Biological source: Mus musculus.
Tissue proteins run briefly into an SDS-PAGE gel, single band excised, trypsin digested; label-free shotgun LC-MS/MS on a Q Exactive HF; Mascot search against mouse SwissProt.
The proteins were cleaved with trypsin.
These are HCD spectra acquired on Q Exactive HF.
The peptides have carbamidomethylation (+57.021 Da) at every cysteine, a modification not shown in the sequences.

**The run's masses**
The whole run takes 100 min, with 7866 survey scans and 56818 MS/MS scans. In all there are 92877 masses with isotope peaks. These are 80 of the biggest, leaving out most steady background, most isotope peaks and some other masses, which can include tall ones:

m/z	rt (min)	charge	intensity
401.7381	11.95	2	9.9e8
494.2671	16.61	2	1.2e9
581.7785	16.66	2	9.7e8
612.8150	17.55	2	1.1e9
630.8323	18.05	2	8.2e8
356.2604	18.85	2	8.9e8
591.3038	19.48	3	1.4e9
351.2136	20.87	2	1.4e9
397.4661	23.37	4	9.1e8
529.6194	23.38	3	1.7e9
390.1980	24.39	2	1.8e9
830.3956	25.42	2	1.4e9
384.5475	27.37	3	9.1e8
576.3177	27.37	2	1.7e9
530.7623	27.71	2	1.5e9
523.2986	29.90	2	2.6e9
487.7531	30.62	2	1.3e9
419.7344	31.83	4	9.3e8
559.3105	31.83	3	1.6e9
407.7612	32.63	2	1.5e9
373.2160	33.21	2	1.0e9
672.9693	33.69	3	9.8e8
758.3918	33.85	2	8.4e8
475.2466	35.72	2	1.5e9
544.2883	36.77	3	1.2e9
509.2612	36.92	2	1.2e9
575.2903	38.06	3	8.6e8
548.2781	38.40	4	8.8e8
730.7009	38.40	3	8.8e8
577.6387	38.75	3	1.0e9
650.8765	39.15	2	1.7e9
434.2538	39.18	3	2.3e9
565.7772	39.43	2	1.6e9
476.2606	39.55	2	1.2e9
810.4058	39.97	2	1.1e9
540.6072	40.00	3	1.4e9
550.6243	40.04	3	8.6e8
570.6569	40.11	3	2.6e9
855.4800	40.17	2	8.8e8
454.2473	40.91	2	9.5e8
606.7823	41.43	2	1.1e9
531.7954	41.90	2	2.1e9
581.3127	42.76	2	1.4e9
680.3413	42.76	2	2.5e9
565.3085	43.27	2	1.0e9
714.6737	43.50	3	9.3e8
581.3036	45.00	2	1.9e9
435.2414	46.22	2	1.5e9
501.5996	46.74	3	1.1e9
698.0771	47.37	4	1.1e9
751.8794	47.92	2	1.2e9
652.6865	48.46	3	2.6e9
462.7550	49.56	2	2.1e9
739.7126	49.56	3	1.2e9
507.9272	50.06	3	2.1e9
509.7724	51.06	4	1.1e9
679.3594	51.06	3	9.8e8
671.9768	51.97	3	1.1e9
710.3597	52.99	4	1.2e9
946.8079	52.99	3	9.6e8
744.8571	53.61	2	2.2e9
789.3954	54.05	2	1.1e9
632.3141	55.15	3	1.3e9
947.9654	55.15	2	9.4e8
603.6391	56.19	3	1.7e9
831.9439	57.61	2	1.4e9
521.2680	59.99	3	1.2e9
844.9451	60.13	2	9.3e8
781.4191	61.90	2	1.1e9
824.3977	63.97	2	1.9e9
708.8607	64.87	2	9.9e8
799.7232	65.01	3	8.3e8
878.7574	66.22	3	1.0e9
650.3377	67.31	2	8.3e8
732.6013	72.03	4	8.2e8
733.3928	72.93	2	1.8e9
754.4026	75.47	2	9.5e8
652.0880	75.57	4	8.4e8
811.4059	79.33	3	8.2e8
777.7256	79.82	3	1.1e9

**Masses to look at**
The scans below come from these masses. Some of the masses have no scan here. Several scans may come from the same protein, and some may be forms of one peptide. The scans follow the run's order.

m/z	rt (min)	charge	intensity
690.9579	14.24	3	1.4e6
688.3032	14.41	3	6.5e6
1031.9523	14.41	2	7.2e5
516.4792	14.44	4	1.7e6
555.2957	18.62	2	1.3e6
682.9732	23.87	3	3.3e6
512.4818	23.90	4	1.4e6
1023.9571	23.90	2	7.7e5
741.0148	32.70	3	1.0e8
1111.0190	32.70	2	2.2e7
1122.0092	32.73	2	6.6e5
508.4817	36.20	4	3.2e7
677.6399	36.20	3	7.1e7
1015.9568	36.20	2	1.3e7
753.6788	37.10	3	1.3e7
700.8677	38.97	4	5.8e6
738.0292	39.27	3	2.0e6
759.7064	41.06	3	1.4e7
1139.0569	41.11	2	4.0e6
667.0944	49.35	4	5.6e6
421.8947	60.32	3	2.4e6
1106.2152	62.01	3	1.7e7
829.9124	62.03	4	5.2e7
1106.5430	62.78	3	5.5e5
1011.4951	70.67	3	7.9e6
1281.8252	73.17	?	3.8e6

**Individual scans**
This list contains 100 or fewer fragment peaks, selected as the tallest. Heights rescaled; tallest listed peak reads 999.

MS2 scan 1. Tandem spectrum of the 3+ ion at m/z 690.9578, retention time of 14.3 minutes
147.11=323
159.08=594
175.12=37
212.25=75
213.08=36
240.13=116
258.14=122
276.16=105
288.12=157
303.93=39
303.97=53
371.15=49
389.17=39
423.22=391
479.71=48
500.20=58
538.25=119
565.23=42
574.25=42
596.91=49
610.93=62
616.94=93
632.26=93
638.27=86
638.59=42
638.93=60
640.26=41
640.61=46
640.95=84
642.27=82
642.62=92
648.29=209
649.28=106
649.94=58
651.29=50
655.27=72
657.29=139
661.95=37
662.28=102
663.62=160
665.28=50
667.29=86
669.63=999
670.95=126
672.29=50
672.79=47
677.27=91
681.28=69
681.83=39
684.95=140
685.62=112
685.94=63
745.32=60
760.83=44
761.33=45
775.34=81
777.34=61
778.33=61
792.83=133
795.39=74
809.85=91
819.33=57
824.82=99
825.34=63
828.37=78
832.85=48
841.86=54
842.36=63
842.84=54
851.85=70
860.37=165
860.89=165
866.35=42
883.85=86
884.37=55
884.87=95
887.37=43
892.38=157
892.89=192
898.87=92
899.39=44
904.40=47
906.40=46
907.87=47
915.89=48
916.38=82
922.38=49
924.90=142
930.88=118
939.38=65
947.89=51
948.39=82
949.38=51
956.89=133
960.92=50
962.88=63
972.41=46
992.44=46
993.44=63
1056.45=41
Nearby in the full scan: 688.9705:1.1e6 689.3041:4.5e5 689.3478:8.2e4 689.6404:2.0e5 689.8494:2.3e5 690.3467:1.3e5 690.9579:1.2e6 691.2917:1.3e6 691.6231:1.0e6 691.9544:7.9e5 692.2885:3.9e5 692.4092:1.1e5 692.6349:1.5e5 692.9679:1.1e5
Matched peaks:
y1 147.11
y2 276.16
y3 423.22
y12++ 777.34
y13++ 841.86
y14++ 892.38
y15++ 956.89
y15+++ 638.27
y16+++ 661.95
b2 159.08
b3 288.12
b4 389.17
b7 775.34
b14++ 824.82
b16++ 962.88
y2-H2O 258.14
y13-CH4SO++ 809.85
y13-H2O++ 832.85
y14-CH4SO++ 860.37
y15-CH4SO++ 924.90
y15-H2O++ 947.89
y15-NH3++ 948.39
b4-H2O 371.15
b5-H2O 500.20
precursor-CH4SO+++ 669.63
precursor-H2O+++ 684.95
y13++ isotope 842.36
y14++ isotope 892.89
Best candidate: SAETEKEMANM(ox)KEEFEK with an aluminium ion in place of three protons (+23.958 Da) (unlocalised)
Confidence: uncertain, 45%
Not ruled out: SAETEKEM(ox)ANMKEEFEK with an aluminium ion in place of three protons (+23.958 Da) (unlocalised), uncertain, 45%
The doubt is over which residue is modified.
Source protein: Myosin-1 (Myh1, Q5SX40)

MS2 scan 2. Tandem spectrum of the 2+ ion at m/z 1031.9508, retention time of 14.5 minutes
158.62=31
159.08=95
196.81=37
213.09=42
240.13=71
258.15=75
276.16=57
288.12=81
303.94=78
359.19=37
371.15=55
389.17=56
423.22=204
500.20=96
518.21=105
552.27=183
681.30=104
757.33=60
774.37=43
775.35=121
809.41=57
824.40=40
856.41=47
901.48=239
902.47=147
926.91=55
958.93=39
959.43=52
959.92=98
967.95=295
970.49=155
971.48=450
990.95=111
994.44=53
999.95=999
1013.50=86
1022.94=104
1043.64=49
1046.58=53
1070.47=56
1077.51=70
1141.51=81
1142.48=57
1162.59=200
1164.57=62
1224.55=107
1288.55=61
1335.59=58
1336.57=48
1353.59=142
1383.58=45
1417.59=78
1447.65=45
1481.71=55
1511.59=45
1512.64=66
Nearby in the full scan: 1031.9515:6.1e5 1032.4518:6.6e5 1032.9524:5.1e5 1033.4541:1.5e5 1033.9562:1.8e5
Matched peaks:
y2 276.16
y3 423.22
y4 552.27
y5 681.30
y6 809.41
y8 1070.47
y9 1141.51
y10 1288.55
y11 1417.59
b2 159.08
b3 288.12
b4 389.17
b5 518.21
b7 775.35
y2-H2O 258.15
y9-CH4SO 1077.51
y10-CH4SO 1224.55
y11-CH4SO 1353.59
b4-H2O 371.15
b5-H2O 500.20
b7-H2O 757.33
precursor-CH4SO++ 999.95
precursor-H2O++ 1022.94
int(TEK) 359.19
Best candidate: SAETEKEM(ox)ANM(ox)KEEFEK
Confidence: secure, 99%
Not ruled out: none
Source protein: Myosin-1 (Myh1, Q5SX40)

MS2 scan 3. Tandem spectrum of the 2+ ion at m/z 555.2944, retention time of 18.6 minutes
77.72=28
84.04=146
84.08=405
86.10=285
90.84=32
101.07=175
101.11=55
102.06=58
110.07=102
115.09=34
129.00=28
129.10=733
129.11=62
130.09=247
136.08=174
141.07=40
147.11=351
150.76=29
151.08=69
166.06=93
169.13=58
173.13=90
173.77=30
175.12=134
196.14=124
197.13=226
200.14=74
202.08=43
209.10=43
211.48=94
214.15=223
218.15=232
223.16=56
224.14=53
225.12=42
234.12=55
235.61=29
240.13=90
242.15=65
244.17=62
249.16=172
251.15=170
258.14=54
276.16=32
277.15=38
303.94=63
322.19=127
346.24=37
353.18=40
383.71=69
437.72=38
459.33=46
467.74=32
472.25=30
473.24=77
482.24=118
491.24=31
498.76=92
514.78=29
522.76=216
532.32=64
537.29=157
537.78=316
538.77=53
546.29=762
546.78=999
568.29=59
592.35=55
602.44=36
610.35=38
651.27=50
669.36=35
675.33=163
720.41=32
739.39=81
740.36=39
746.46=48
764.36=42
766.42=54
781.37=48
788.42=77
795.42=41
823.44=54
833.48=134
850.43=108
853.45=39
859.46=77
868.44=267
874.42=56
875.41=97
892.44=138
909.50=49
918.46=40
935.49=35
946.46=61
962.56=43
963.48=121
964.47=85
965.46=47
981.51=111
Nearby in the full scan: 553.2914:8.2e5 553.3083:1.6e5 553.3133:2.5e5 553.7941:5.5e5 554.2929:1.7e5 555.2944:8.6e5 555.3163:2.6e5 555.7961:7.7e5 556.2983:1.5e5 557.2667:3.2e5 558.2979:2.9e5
Matched peaks:
y1 147.11
y2 218.15
y3 346.24
y4 459.33
y5 610.35
y6 739.39
y7 868.44
y8 981.51
b2 242.15
b5 651.27
b6 764.36
b7 892.44
b8 963.48
b8++ 482.24
y1-H2O 129.10
y1-NH3 130.09
y2-H2O 200.14
y5-H2O 592.35
y7-H2O 850.43
b2-H2O 224.14
b2-NH3 225.12
b3-H2O 353.18
b7-H2O 874.42
b7-NH3 875.41
b7-H2O++ 437.72
b8-NH3 946.46
b8-H2O++ 473.24
a1 101.07
a2 214.15
precursor-H2O++ 546.29
precursor-NH3++ 546.78
imm. E-H2O 84.04
imm. K-NH3 84.08
imm. L/I 86.10
imm. K 101.11
imm. E 102.06
Best candidate: QLEEEIKAK, carrying a sodium ion in place of a proton (+21.982 Da) at an undetermined site
Confidence: probable, 90%
Not ruled out: none
Source protein: Myosin-1 (Myh1, Q5SX40)

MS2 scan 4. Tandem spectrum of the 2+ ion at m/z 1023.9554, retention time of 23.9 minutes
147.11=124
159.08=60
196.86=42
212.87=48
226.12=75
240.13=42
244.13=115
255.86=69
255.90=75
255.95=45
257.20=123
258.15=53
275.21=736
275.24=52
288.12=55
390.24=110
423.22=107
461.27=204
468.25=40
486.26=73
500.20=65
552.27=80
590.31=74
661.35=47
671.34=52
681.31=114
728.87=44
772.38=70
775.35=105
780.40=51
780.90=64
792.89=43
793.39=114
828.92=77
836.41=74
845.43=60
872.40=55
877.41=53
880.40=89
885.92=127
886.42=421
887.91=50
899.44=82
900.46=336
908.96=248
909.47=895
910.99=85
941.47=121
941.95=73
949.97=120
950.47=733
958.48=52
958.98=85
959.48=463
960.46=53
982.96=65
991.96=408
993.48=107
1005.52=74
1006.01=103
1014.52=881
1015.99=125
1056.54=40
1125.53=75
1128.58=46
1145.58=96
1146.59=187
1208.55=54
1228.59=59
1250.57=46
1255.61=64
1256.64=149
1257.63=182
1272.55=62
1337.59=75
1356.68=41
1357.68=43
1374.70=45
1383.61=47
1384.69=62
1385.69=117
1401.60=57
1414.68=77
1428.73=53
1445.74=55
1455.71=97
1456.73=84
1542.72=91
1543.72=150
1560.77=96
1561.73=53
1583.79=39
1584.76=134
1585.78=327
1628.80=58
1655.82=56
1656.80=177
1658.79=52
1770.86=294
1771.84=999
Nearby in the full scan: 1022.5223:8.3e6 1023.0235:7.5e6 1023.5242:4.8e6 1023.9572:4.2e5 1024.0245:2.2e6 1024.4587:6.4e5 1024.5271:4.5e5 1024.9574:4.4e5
Relative to scan 2, the neutral mass is about 15.99 Da lighter. The peaks in common include scan 2's b2, b3, b7, y3, y4 and y5. Shifted by that mass: scan 2's y9 to 1125.53, y10 to 1272.55, y11 to 1401.60.
Matched peaks:
y1 147.11
y3 423.22
y4 552.27
y5 681.31
y9 1125.53
y10 1272.55
y11 1401.60
y14++ 880.40
b2 159.08
b3 288.12
b7 775.35
y2-H2O 258.15
y11-H2O 1383.61
b5-H2O 500.20
precursor-CH4SO++ 991.96
Best candidate: SAETEKEM(ox)ANMKEEFEK
Confidence: probable, 85%
Not ruled out: none
Source protein: Myosin-1 (Myh1, Q5SX40)

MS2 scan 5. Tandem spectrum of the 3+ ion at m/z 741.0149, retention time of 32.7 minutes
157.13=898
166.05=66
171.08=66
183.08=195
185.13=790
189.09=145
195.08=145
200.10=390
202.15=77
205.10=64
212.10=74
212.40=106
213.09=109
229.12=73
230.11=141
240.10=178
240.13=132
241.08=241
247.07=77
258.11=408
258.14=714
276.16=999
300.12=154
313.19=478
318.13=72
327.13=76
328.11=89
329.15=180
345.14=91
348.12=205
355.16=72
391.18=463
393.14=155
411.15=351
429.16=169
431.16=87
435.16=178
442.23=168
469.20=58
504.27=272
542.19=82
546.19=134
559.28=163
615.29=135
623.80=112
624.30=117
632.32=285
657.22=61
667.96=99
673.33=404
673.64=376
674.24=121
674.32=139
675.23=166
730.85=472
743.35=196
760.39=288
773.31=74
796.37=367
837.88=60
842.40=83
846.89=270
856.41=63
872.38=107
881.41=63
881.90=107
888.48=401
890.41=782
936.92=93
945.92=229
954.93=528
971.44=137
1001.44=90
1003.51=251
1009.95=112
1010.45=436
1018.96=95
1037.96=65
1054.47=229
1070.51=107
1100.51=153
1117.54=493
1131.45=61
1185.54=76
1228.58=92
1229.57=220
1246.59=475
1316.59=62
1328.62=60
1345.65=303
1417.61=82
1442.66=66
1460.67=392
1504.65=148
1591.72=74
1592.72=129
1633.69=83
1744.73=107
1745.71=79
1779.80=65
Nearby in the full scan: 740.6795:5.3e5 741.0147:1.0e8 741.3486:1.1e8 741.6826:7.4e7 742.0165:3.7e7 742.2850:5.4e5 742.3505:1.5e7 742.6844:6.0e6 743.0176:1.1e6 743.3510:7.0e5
Matched peaks:
y2 276.16
y3 391.18
y4 504.27
y5 632.32
y6 760.39
y7 888.48
y8 1003.51
y9 1117.54
y9++ 559.28
y10 1246.59
y10++ 623.80
y11 1345.65
y11++ 673.33
y12 1460.67
y12++ 730.85
y13 1591.72
y13++ 796.37
y14++ 846.89
y15 1779.80
y15++ 890.41
y16++ 954.93
y17++ 1018.96
y18++ 1054.47
b2 185.13
b3 313.19
b4 442.23
b18++ 1037.96
y2-H2O 258.14
y5-NH3 615.29
y9-NH3 1100.51
y10-H2O 1228.58
y10-NH3 1229.57
y11-NH3 1328.62
y12-H2O 1442.66
y14-H2O++ 837.88
y15-H2O++ 881.41
y15-NH3++ 881.90
y16-H2O++ 945.92
y17-H2O++ 1009.95
y17-NH3++ 1010.45
b7-H2O 743.35
a2 157.13
int(ST-H2O) 171.08
int(ST) 189.09
int(AQ) 200.10
int(VE) 229.12
int(QE-CO) 230.11
int(QE-H2O) 240.10
int(MD) 247.07
int(QE) 258.11
int(EST-H2O) 300.12
int(EST) 318.13
int(QES-H2O) 327.13
int(AQE) 329.15
int(QES) 345.14
int(TMD) 348.12
int(STMD) 435.16
y10++ isotope 624.30
y13 isotope 1592.72
Best candidate: LAQESTMDVENDKQQLDEK
Confidence: secure, 99%
Not ruled out: none
Source protein: Myosin-1 (Myh1, Q5SX40)

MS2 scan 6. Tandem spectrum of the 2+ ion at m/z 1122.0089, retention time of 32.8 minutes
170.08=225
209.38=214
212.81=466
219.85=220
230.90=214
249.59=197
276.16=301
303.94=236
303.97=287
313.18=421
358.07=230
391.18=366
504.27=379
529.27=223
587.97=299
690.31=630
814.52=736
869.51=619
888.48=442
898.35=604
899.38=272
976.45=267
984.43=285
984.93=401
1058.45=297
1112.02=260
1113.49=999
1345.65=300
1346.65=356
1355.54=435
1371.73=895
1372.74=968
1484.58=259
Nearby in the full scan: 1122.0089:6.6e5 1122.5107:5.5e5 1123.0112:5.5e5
Matched peaks:
y2 276.16
y3 391.18
y4 504.27
y7 888.48
y11 1345.65
b3 313.18
b5 529.27
b8 898.35
b12 1355.54
b17++ 984.43
precursor-NH3++ 1113.49
b17++ isotope 984.93
y11 isotope 1346.65
Best candidate: LAQESTMDVENDKQQLDEK, carrying a sodium ion in place of a proton (+21.982 Da) at an undetermined site
Confidence: uncertain, 40%
Not ruled out: none
Source protein: Myosin-1 (Myh1, Q5SX40), if the peptide is right

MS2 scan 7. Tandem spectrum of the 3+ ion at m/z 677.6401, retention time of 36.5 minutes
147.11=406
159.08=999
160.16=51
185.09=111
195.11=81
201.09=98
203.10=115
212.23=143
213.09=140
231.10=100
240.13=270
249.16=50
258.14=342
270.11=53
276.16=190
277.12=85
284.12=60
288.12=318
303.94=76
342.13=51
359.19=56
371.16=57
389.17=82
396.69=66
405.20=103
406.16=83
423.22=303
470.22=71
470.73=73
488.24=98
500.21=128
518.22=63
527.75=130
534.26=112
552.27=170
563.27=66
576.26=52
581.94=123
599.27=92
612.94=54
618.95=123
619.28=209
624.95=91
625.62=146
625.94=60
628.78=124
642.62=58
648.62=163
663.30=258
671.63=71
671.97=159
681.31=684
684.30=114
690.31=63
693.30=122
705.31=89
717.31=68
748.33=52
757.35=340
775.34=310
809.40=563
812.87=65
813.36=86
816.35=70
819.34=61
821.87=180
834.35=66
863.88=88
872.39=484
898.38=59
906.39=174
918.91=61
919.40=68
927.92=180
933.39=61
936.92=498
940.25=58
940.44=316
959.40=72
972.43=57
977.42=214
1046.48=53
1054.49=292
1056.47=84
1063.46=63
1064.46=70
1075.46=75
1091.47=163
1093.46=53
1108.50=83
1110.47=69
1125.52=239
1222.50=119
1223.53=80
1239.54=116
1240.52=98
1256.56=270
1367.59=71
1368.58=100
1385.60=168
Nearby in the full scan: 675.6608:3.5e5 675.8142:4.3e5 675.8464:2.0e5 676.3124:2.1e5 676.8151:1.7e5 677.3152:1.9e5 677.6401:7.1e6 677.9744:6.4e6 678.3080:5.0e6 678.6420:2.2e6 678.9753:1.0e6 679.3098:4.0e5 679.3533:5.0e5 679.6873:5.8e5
Compared with scan 4, this peptide measures about 16.00 Da lighter. Shared peaks include that scan's b2, b3, b7, y1, y3, y4, y5 and y9. Moved by the same mass, divided by the ion's charge: scan 4's y10 to 1256.56, y11 to 1385.60, y14++ to 872.39.
Matched peaks:
y1 147.11
y2 276.16
y3 423.22
y4 552.27
y5 681.31
y6 809.40
y6++ 405.20
y7 940.44
y7++ 470.73
y8 1054.49
y8++ 527.75
y9 1125.52
y9++ 563.27
y10 1256.56
y10++ 628.78
y11 1385.60
y11++ 693.30
y12++ 757.35
y13++ 821.87
y14++ 872.39
y14+++ 581.94
y15++ 936.92
y15+++ 624.95
y16++ 972.43
y16+++ 648.62
b2 159.08
b3 288.12
b4 389.17
b5 518.22
b7 775.34
b8 906.39
b9 977.42
b10 1091.47
b11 1222.50
y2-H2O 258.14
y4-H2O 534.26
y5-H2O 663.30
y6-NH3++ 396.69
y9-NH3 1108.50
y10-NH3 1239.54
y11-H2O 1367.59
y11-NH3 1368.58
y11-H2O++ 684.30
y13-H2O++ 812.87
y13-NH3++ 813.36
y14-NH3++ 863.88
y15-H2O++ 927.92
b3-H2O 270.11
b4-H2O 371.16
b5-H2O 500.21
b9-H2O 959.40
precursor-H2O+++ 671.63
precursor-NH3+++ 671.97
int(AE) 201.09
int(ET-CO) 203.10
int(ET-H2O) 213.09
int(ET) 231.10
int(EF) 277.12
int(TEK) 359.19
int(EEF) 406.16
int(ETEK) 488.24
Best candidate: SAETEKEMANMKEEFEK
Confidence: secure, 99%
Not ruled out: none
Source protein: Myosin-1 (Myh1, Q5SX40)

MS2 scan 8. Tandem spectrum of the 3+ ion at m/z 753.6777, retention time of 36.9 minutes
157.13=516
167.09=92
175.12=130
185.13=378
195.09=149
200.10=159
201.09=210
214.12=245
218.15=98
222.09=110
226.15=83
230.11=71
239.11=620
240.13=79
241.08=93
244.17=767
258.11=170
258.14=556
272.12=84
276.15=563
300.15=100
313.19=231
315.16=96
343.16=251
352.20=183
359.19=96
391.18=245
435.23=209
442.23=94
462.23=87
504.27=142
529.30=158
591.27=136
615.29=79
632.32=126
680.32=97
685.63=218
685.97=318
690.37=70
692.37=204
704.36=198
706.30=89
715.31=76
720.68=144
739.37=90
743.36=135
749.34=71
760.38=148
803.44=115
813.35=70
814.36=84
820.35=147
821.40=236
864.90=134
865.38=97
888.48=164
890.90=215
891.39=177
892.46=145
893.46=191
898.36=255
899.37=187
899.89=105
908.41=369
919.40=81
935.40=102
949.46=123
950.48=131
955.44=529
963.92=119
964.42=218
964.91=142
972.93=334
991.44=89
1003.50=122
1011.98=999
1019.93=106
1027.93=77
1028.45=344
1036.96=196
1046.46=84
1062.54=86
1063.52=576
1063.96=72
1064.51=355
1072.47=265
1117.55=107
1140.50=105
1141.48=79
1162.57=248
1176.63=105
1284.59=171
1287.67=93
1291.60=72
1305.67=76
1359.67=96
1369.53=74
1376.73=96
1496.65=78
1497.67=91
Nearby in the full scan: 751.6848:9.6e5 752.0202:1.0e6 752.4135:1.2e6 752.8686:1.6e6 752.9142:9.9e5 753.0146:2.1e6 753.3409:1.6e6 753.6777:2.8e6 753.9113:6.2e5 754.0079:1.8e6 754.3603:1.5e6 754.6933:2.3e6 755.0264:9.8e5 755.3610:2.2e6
Against scan 5, the neutral mass is about 37.99 Da heavier. The peaks in common include that scan's y2, y3, y4, y5, y6, y7, y8 and y9.
Matched peaks:
y2 276.15
y3 391.18
y4 504.27
y5 632.32
y6 760.38
y7 888.48
y8 1003.50
y9 1117.55
b2 185.13
b3 313.19
b4 442.23
b9 991.44
y2-H2O 258.14
y5-NH3 615.29
y6-NH3 743.36
y16-H2O++ 964.91
a2 157.13
Best candidate: LAQESTM(ox)DVENDKQQLDEK + a sodium ion in place of a proton (+21.982 Da) (site open)
Confidence: probable, 90%
Not ruled out: none
Source protein: Myosin-1 (Myh1, Q5SX40)

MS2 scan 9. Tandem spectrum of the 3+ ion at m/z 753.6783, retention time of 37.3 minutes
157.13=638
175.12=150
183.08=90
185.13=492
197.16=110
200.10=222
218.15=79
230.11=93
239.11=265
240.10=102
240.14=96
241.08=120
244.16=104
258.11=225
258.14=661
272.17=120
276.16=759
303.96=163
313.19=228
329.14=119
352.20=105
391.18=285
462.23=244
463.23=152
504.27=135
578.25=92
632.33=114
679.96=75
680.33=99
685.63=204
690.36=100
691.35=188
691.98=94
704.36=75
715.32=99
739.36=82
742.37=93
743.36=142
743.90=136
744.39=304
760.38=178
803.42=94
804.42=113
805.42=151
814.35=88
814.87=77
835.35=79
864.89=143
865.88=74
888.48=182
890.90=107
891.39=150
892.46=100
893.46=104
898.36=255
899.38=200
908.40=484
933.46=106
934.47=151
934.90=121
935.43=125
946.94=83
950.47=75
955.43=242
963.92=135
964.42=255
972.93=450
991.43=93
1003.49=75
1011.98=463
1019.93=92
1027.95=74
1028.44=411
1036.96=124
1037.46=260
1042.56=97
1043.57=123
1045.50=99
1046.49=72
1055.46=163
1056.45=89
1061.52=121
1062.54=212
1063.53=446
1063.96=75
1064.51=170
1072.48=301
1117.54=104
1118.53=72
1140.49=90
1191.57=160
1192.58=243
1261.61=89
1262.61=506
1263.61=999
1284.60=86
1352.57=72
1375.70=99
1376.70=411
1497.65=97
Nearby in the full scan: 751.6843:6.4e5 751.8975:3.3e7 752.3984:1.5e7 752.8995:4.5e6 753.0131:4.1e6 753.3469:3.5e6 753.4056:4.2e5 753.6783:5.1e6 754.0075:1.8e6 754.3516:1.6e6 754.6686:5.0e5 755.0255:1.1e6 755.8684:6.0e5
Same precursor as scan 8 and at about the same time. A modification may sit on another residue here, which would move the fragments between the two sites. Shared peaks include that scan's y2, y3, y4, y5, y6, y7, y8 and y9.
Matched peaks:
y2 276.16
y3 391.18
y4 504.27
y5 632.33
y6 760.38
y7 888.48
y8 1003.49
y9 1117.54
y14++ 865.88
b2 185.13
b3 313.19
b14++ 814.35
y2-H2O 258.14
y6-H2O 742.37
y6-NH3 743.36
a2 157.13
int(AQE) 329.14
Best candidate: LAQESTM(ox)DVENDKQQLDEK and a sodium ion in place of a proton (+21.982 Da), position not fixed by the fragments
Confidence: probable, 90%
Not ruled out: none
Source protein: Myosin-1 (Myh1, Q5SX40)

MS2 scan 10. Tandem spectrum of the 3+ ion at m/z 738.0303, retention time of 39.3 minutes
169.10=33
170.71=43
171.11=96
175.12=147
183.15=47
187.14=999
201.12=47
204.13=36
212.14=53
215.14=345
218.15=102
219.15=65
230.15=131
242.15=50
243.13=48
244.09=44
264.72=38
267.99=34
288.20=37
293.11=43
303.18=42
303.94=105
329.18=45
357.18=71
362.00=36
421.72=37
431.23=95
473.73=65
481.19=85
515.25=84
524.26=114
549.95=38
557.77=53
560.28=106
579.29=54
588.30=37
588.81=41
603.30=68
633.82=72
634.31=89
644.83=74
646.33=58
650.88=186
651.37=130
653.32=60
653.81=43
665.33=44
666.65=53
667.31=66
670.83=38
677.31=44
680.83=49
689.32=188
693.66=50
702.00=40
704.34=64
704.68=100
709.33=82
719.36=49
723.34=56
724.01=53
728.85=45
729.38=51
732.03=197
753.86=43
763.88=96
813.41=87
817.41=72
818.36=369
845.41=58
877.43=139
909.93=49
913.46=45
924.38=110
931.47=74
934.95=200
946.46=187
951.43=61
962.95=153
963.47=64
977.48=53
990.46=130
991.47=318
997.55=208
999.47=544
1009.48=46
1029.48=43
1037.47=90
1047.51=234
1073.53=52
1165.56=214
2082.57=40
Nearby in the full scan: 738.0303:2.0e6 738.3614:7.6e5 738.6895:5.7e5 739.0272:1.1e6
Matched peaks:
y1 175.12
y2 303.18
y3 431.23
y4 560.28
y5 689.32
y6 818.36
y7 946.46
y7++ 473.73
y8 1047.51
y8++ 524.26
y9++ 588.30
y12++ 763.88
y13++ 813.41
y14++ 877.43
y15++ 934.95
y16++ 999.47
y16+++ 666.65
y17+++ 704.34
b2 215.14
b8 924.38
b9 1037.47
b10 1165.56
b11++ 633.82
y8-H2O 1029.48
y8-H2O++ 515.25
y9-H2O++ 579.29
y16-H2O++ 990.46
b13-NH3++ 753.86
a2 187.14
a9 1009.48
precursor-H2O+++ 732.03
int(KT-H2O) 212.14
int(KT) 230.15
int(LE) 243.13
int(DQ) 244.09
y9++ isotope 588.81
Best candidate: TLEDQVSELKTKEEEQQR plus a sodium ion in place of a proton (+21.982 Da), site not determined
Confidence: probable, 90%
Not ruled out: none
Source protein: Myosin-1 (Myh1, Q5SX40)

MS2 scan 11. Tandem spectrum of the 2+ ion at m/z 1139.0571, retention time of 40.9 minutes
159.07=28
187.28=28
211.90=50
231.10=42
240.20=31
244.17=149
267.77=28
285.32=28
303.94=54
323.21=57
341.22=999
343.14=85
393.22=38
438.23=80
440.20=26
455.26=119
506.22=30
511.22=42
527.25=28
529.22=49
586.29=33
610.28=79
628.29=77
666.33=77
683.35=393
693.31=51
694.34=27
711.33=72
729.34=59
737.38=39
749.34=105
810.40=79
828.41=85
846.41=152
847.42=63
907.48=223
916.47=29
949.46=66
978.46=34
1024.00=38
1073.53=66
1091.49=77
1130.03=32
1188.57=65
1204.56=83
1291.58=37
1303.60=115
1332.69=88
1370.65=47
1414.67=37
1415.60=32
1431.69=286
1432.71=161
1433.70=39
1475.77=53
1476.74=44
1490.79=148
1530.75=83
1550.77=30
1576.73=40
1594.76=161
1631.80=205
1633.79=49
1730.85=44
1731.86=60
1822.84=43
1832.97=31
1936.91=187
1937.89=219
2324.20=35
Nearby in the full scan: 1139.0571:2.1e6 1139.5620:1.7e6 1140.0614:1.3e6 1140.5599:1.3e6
Matched peaks:
y2 244.17
y3 341.22
y4 455.26
y5 586.29
y6 683.35
y9 1073.53
y10 1188.57
y11 1303.60
y13 1530.75
y14 1631.80
y15 1730.85
y16++ 916.47
y19++ 1024.00
b2 231.10
b9 846.41
b12 1204.56
b14 1431.69
b15 1594.76
b17 1822.84
b18 1936.91
y3-H2O 323.21
y4-NH3 438.23
y6-NH3 666.33
b6-H2O 529.22
b7-H2O 628.29
b8-H2O 729.34
b9-H2O 828.41
b14-NH3 1414.67
b15-H2O 1576.73
int(PMN) 343.14
int(PMNP) 440.20
int(DQVY) 506.22
y15 isotope 1731.86
Best candidate: TEGGTTVTVKDDQVYPMNPPK
Confidence: secure, 99%
Not ruled out: none
Source protein: Myosin-1 (Myh1, Q5SX40)

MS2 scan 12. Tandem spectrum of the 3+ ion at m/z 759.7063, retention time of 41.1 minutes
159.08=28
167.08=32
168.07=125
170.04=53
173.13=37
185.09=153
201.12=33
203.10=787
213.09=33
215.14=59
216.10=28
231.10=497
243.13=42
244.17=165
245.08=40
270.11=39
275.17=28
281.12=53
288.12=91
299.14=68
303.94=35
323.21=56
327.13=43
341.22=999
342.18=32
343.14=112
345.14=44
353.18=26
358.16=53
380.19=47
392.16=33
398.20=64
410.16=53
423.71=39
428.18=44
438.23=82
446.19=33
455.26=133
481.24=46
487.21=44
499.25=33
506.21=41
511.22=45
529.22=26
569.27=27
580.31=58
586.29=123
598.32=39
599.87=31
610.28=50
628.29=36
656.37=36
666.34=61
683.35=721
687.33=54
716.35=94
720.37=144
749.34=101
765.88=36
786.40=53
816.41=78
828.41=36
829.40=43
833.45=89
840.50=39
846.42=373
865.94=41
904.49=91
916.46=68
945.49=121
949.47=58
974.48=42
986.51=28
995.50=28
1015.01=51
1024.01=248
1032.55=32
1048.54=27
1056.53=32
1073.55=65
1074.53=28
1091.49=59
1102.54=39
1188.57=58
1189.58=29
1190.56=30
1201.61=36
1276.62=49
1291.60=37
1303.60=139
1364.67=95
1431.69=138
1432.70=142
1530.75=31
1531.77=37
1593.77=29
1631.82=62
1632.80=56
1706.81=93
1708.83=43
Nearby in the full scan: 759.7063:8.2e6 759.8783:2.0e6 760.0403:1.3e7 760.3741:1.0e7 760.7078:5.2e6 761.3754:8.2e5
Same neutral mass as scan 11, at another charge and at about the same time. Shared peaks include scan 11's y6, y9, y10, y11, y13, y14, y16++ and y19++.
Matched peaks:
y2 244.17
y3 341.22
y4 455.26
y6 683.35
y6++ 342.18
y7++ 423.71
y8 945.49
y9 1073.55
y10 1188.57
y11 1303.60
y13 1530.75
y13++ 765.88
y14 1631.82
y14++ 816.41
y15++ 865.94
y16++ 916.46
y18++ 995.50
y19++ 1024.01
b2 231.10
b3 288.12
b4 345.14
b9 846.42
b14 1431.69
b14++ 716.35
y3-H2O 323.21
y4-NH3 438.23
y5-NH3 569.27
y6-NH3 666.34
y7-NH3 829.40
y18-H2O++ 986.51
y19-H2O++ 1015.01
b2-H2O 213.09
b3-H2O 270.11
b4-H2O 327.13
b5-H2O 428.18
b6-H2O 529.22
b7-H2O 628.29
b9-H2O 828.41
a2 203.10
int(GT) 159.08
int(TV-CO) 173.13
int(TV) 201.12
int(GGT) 216.10
int(PMN) 343.14
int(KDDQ) 487.21
b14 isotope 1432.70
y13 isotope 1531.77
Best candidate: TEGGTTVTVKDDQVYPMNPPK
Confidence: secure, 99%
Not ruled out: none
Source protein: Myosin-1 (Myh1, Q5SX40)

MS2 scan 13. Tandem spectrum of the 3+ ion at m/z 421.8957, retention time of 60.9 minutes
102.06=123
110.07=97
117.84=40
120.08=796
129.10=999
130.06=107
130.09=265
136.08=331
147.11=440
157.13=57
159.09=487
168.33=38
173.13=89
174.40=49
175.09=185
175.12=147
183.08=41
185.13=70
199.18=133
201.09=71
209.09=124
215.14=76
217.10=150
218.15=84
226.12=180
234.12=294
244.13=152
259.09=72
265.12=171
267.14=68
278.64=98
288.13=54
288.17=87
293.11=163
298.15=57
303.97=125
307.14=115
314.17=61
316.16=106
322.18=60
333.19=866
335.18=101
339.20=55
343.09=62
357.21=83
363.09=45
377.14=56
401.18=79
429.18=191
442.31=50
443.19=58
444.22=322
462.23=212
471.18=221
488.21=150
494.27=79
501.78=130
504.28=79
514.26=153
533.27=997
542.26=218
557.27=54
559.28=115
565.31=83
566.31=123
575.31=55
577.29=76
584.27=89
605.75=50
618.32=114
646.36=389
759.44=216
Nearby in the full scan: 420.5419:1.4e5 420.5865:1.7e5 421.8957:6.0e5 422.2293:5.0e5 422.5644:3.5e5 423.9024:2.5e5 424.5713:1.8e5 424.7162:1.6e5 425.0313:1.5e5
Matched peaks:
y1 147.11
y2 333.19
y3 462.23
y4 533.27
y4++ 267.14
y5 646.36
y6 759.44
y8++ 501.78
b3 377.14
b5 618.32
b9++ 559.28
y1-H2O 129.10
y1-NH3 130.09
y2-NH3 316.16
y3-H2O 444.22
y9-H2O++ 566.31
b4-NH3 488.21
a2 234.12
int(LA-CO) 157.13
int(AE-H2O) 183.08
int(LA) 185.13
int(AE) 201.09
int(DK) 244.13
int(LAE) 314.17
int(DKI) 357.21
int(FDKI) 504.28
imm. E 102.06
imm. F 120.08
imm. W 159.09
Best candidate: NFDKILAEWK
Confidence: secure, 99%
Not ruled out: none
Source protein: Myosin-1 (Myh1, Q5SX40) (or a close relative)

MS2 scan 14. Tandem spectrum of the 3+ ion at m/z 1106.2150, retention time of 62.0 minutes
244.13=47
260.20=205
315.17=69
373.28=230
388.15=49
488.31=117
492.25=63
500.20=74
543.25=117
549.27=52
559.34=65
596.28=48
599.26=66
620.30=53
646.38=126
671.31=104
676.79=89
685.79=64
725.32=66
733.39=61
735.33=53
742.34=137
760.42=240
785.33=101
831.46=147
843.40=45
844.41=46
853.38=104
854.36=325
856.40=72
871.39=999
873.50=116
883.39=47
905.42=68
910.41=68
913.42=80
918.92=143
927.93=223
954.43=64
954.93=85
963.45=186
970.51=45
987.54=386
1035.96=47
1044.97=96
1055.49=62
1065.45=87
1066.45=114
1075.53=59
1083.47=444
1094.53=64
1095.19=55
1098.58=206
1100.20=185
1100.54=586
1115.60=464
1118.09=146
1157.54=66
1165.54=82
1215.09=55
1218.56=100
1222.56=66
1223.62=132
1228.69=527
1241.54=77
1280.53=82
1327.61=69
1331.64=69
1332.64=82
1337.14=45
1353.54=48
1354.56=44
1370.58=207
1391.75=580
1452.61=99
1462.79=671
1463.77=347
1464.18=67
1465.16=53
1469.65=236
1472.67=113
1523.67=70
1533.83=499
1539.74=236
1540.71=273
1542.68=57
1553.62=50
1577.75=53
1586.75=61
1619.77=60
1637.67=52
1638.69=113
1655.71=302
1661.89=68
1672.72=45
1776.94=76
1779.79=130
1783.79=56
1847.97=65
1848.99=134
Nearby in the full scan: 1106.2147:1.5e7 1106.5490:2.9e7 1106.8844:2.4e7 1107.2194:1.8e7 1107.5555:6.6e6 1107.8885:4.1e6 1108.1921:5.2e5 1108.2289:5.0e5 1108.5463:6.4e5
Matched peaks:
y2 260.20
y3 373.28
y4 488.31
y5 559.34
y6 646.38
y7 760.42
y8 873.50
y9 987.54
y10 1115.60
y11 1228.69
y12 1391.75
y13 1462.79
y14 1533.83
y15++ 831.46
y16 1776.94
y17 1847.97
y23++ 1223.62
b4 543.25
b5 671.31
b6 742.34
b7 871.39
b9 1083.47
b11 1241.54
b12 1370.58
b12++ 685.79
b13 1469.65
b13++ 735.33
b14 1540.71
b15 1655.71
b16 1783.79
b17++ 927.93
b18++ 963.45
b19++ 1044.97
b21++ 1165.54
b22++ 1222.56
b27++ 1472.67
y9-NH3 970.51
y10-NH3 1098.58
b6-NH3 725.32
b7-H2O 853.38
b7-NH3 854.36
b9-H2O 1065.45
b9-NH3 1066.45
b12-NH3 1353.54
b12-H2O++ 676.79
b13-NH3 1452.61
b14-NH3 1523.67
b15-NH3 1638.69
b16-H2O++ 883.39
b17-H2O++ 918.92
b18-H2O++ 954.43
b18-NH3++ 954.93
b19-H2O++ 1035.96
b24-NH3++ 1327.61
b27-NH3++ 1464.18
precursor-H2O+++ 1100.20
precursor-NH3+++ 1100.54
int(DK) 244.13
int(ADK) 315.17
int(NSAD) 388.15
int(PDGTE) 500.20
int(PDGTEV) 599.26
Best candidate: QREEQAEPDGTEVADKAAYLQNLNSADLLK
Confidence: secure, 99%
Not ruled out: none
Source protein: Myosin-1 (Myh1, Q5SX40)

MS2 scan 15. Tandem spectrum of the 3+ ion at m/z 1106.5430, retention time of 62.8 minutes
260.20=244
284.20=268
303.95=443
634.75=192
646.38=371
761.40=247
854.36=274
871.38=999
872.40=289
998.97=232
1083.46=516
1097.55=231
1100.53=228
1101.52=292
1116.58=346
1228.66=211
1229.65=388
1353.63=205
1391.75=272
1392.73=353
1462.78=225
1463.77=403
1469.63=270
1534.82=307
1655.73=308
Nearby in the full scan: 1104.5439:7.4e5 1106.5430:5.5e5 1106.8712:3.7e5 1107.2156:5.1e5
Relative to scan 14, the neutral mass is about 0.98 Da heavier. The peaks in common include that scan's b7, b9, b13, b15, y2 and y6. Moved by the same mass: that scan's y7 to 761.40, y10 to 1116.58, y11 to 1229.65, y12 to 1392.73, y13 to 1463.77.
Matched peaks:
y2 260.20
y6 646.38
y7 761.40
y10 1116.58
y11 1229.65
y12 1392.73
y13 1463.77
y14 1534.82
b7 871.38
b9 1083.46
b13 1469.63
b15 1655.73
b20++ 1101.52
b7-NH3 854.36
precursor-H2O+++ 1100.53
Best candidate: QREEQAEPDGTEVADKAAYLQNLN(deam)SADLLK
Confidence: probable, 85%
Not ruled out: none
Source protein: Myosin-1 (Myh1, Q5SX40)

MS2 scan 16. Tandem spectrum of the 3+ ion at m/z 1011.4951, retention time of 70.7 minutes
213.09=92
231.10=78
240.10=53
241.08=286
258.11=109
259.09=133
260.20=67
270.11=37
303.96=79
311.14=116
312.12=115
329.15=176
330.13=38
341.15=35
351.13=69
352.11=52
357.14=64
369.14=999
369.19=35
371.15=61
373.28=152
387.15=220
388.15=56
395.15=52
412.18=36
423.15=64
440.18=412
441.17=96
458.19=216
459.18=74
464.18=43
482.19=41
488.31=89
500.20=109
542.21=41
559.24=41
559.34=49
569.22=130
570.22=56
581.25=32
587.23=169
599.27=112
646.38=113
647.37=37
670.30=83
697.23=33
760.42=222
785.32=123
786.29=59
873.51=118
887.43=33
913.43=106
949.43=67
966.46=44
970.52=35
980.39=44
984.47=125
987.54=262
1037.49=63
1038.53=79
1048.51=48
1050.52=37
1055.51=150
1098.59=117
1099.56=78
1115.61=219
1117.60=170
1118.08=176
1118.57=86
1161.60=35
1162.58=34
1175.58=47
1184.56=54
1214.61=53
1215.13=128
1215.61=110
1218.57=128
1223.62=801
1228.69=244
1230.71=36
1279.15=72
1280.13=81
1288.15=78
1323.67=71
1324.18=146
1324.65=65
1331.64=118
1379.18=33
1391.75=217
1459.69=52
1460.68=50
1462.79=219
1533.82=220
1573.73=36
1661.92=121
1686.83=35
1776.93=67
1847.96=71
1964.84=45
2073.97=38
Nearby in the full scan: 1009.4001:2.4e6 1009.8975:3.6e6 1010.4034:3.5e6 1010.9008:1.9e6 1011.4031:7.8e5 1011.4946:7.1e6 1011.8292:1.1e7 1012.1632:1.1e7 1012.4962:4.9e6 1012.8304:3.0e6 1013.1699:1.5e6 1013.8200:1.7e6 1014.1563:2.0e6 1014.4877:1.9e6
Compared with scan 14, this peptide measures about 284.16 Da lighter. Recurring here: scan 14's y10, y11, y12, y13, y14, y16, y17 and y23++. Moved by the same mass: scan 14's b4 to 259.09 (b2 here), b5 to 387.15 (b3 here), b6 to 458.19 (b4 here), b7 to 587.23 (b5 here).
Matched peaks:
y2 260.20
y3 373.28
y4 488.31
y5 559.34
y6 646.38
y7 760.42
y8 873.51
y9 987.54
y10 1115.61
y11 1228.69
y12 1391.75
y13 1462.79
y14 1533.82
y15 1661.92
y16 1776.93
y17 1847.96
y21++ 1117.60
y23++ 1223.62
y24++ 1288.15
y25++ 1323.67
b2 259.09
b3 387.15
b4 458.19
b5 587.23
y9-NH3 970.52
y10-NH3 1098.59
y23-H2O++ 1214.61
y24-H2O++ 1279.15
y26-NH3++ 1379.18
b2-H2O 241.08
b3-H2O 369.14
b4-H2O 440.18
b5-H2O 569.22
a2 231.10
a5 559.24
int(PD) 213.09
int(EQ-H2O) 240.10
int(EQ) 258.11
int(PDG) 270.11
int(EQA-H2O) 311.14
int(EQA) 329.15
int(PDGT) 371.15
int(NSAD) 388.15
int(PDGTE) 500.20
y25++ isotope 1324.18
Best candidate: EEQAEPDGTEVADKAAYLQNLNSADLLK
Confidence: secure, 99%
Not ruled out: none
Source protein: Myosin-1 (Myh1, Q5SX40)

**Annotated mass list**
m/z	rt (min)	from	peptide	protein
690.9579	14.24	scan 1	SAETEKEMANM(ox)KEEFEK with an aluminium ion in place of three protons (+23.958 Da) (unlocalised) (site uncertain)	Myh1
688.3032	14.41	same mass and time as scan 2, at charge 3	SAETEKEM(ox)ANM(ox)KEEFEK	Myh1
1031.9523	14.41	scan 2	SAETEKEM(ox)ANM(ox)KEEFEK	Myh1
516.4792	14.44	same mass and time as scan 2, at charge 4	SAETEKEM(ox)ANM(ox)KEEFEK	Myh1
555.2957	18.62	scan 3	QLEEEIKAK, carrying a sodium ion in place of a proton (+21.982 Da) at an undetermined site	Myh1
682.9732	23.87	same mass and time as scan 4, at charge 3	SAETEKEM(ox)ANMKEEFEK	Myh1
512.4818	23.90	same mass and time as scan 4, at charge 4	SAETEKEM(ox)ANMKEEFEK	Myh1
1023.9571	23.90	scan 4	SAETEKEM(ox)ANMKEEFEK	Myh1
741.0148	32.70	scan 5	LAQESTMDVENDKQQLDEK	Myh1
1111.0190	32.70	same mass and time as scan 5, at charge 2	LAQESTMDVENDKQQLDEK	Myh1
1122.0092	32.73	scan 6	LAQESTMDVENDKQQLDEK with a sodium ion in place of a proton (+21.982 Da) (unlocalised) (only a guess)	Myh1, if the peptide is right
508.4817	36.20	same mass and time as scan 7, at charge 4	SAETEKEMANMKEEFEK	Myh1
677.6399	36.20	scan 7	SAETEKEMANMKEEFEK	Myh1
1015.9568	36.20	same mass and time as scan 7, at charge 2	SAETEKEMANMKEEFEK	Myh1
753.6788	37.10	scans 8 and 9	LAQESTM(ox)DVENDKQQLDEK, carrying a sodium ion in place of a proton (+21.982 Da) at an undetermined site	Myh1
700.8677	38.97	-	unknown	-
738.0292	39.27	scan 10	TLEDQVSELKTKEEEQQR + a sodium ion in place of a proton (+21.982 Da) (site open)	Myh1
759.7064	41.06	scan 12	TEGGTTVTVKDDQVYPMNPPK	Myh1
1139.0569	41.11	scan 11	TEGGTTVTVKDDQVYPMNPPK	Myh1
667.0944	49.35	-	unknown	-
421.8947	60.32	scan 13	NFDKILAEWK	Myh1 (or a close relative)
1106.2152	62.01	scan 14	QREEQAEPDGTEVADKAAYLQNLNSADLLK	Myh1
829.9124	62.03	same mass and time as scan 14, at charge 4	QREEQAEPDGTEVADKAAYLQNLNSADLLK	Myh1
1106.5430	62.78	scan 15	QREEQAEPDGTEVADKAAYLQNLN(deam)SADLLK	Myh1
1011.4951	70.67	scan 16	EEQAEPDGTEVADKAAYLQNLNSADLLK	Myh1
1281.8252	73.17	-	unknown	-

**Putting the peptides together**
- Scans 1, 2, 3, 4, 5, 7, 8, 9, 10, 11, 12, 13, 14, 15 and 16: 8 peptides of Myosin-1 (Myh1, Q5SX40). These scans cover residues 64-84, 371-400, 849-865, 1068-1086, 1258-1275, 1325-1333 and 1455-1464 of its 1942 residues. 1 of the peptides could also come from a close relative. Scan 6 may belong here too.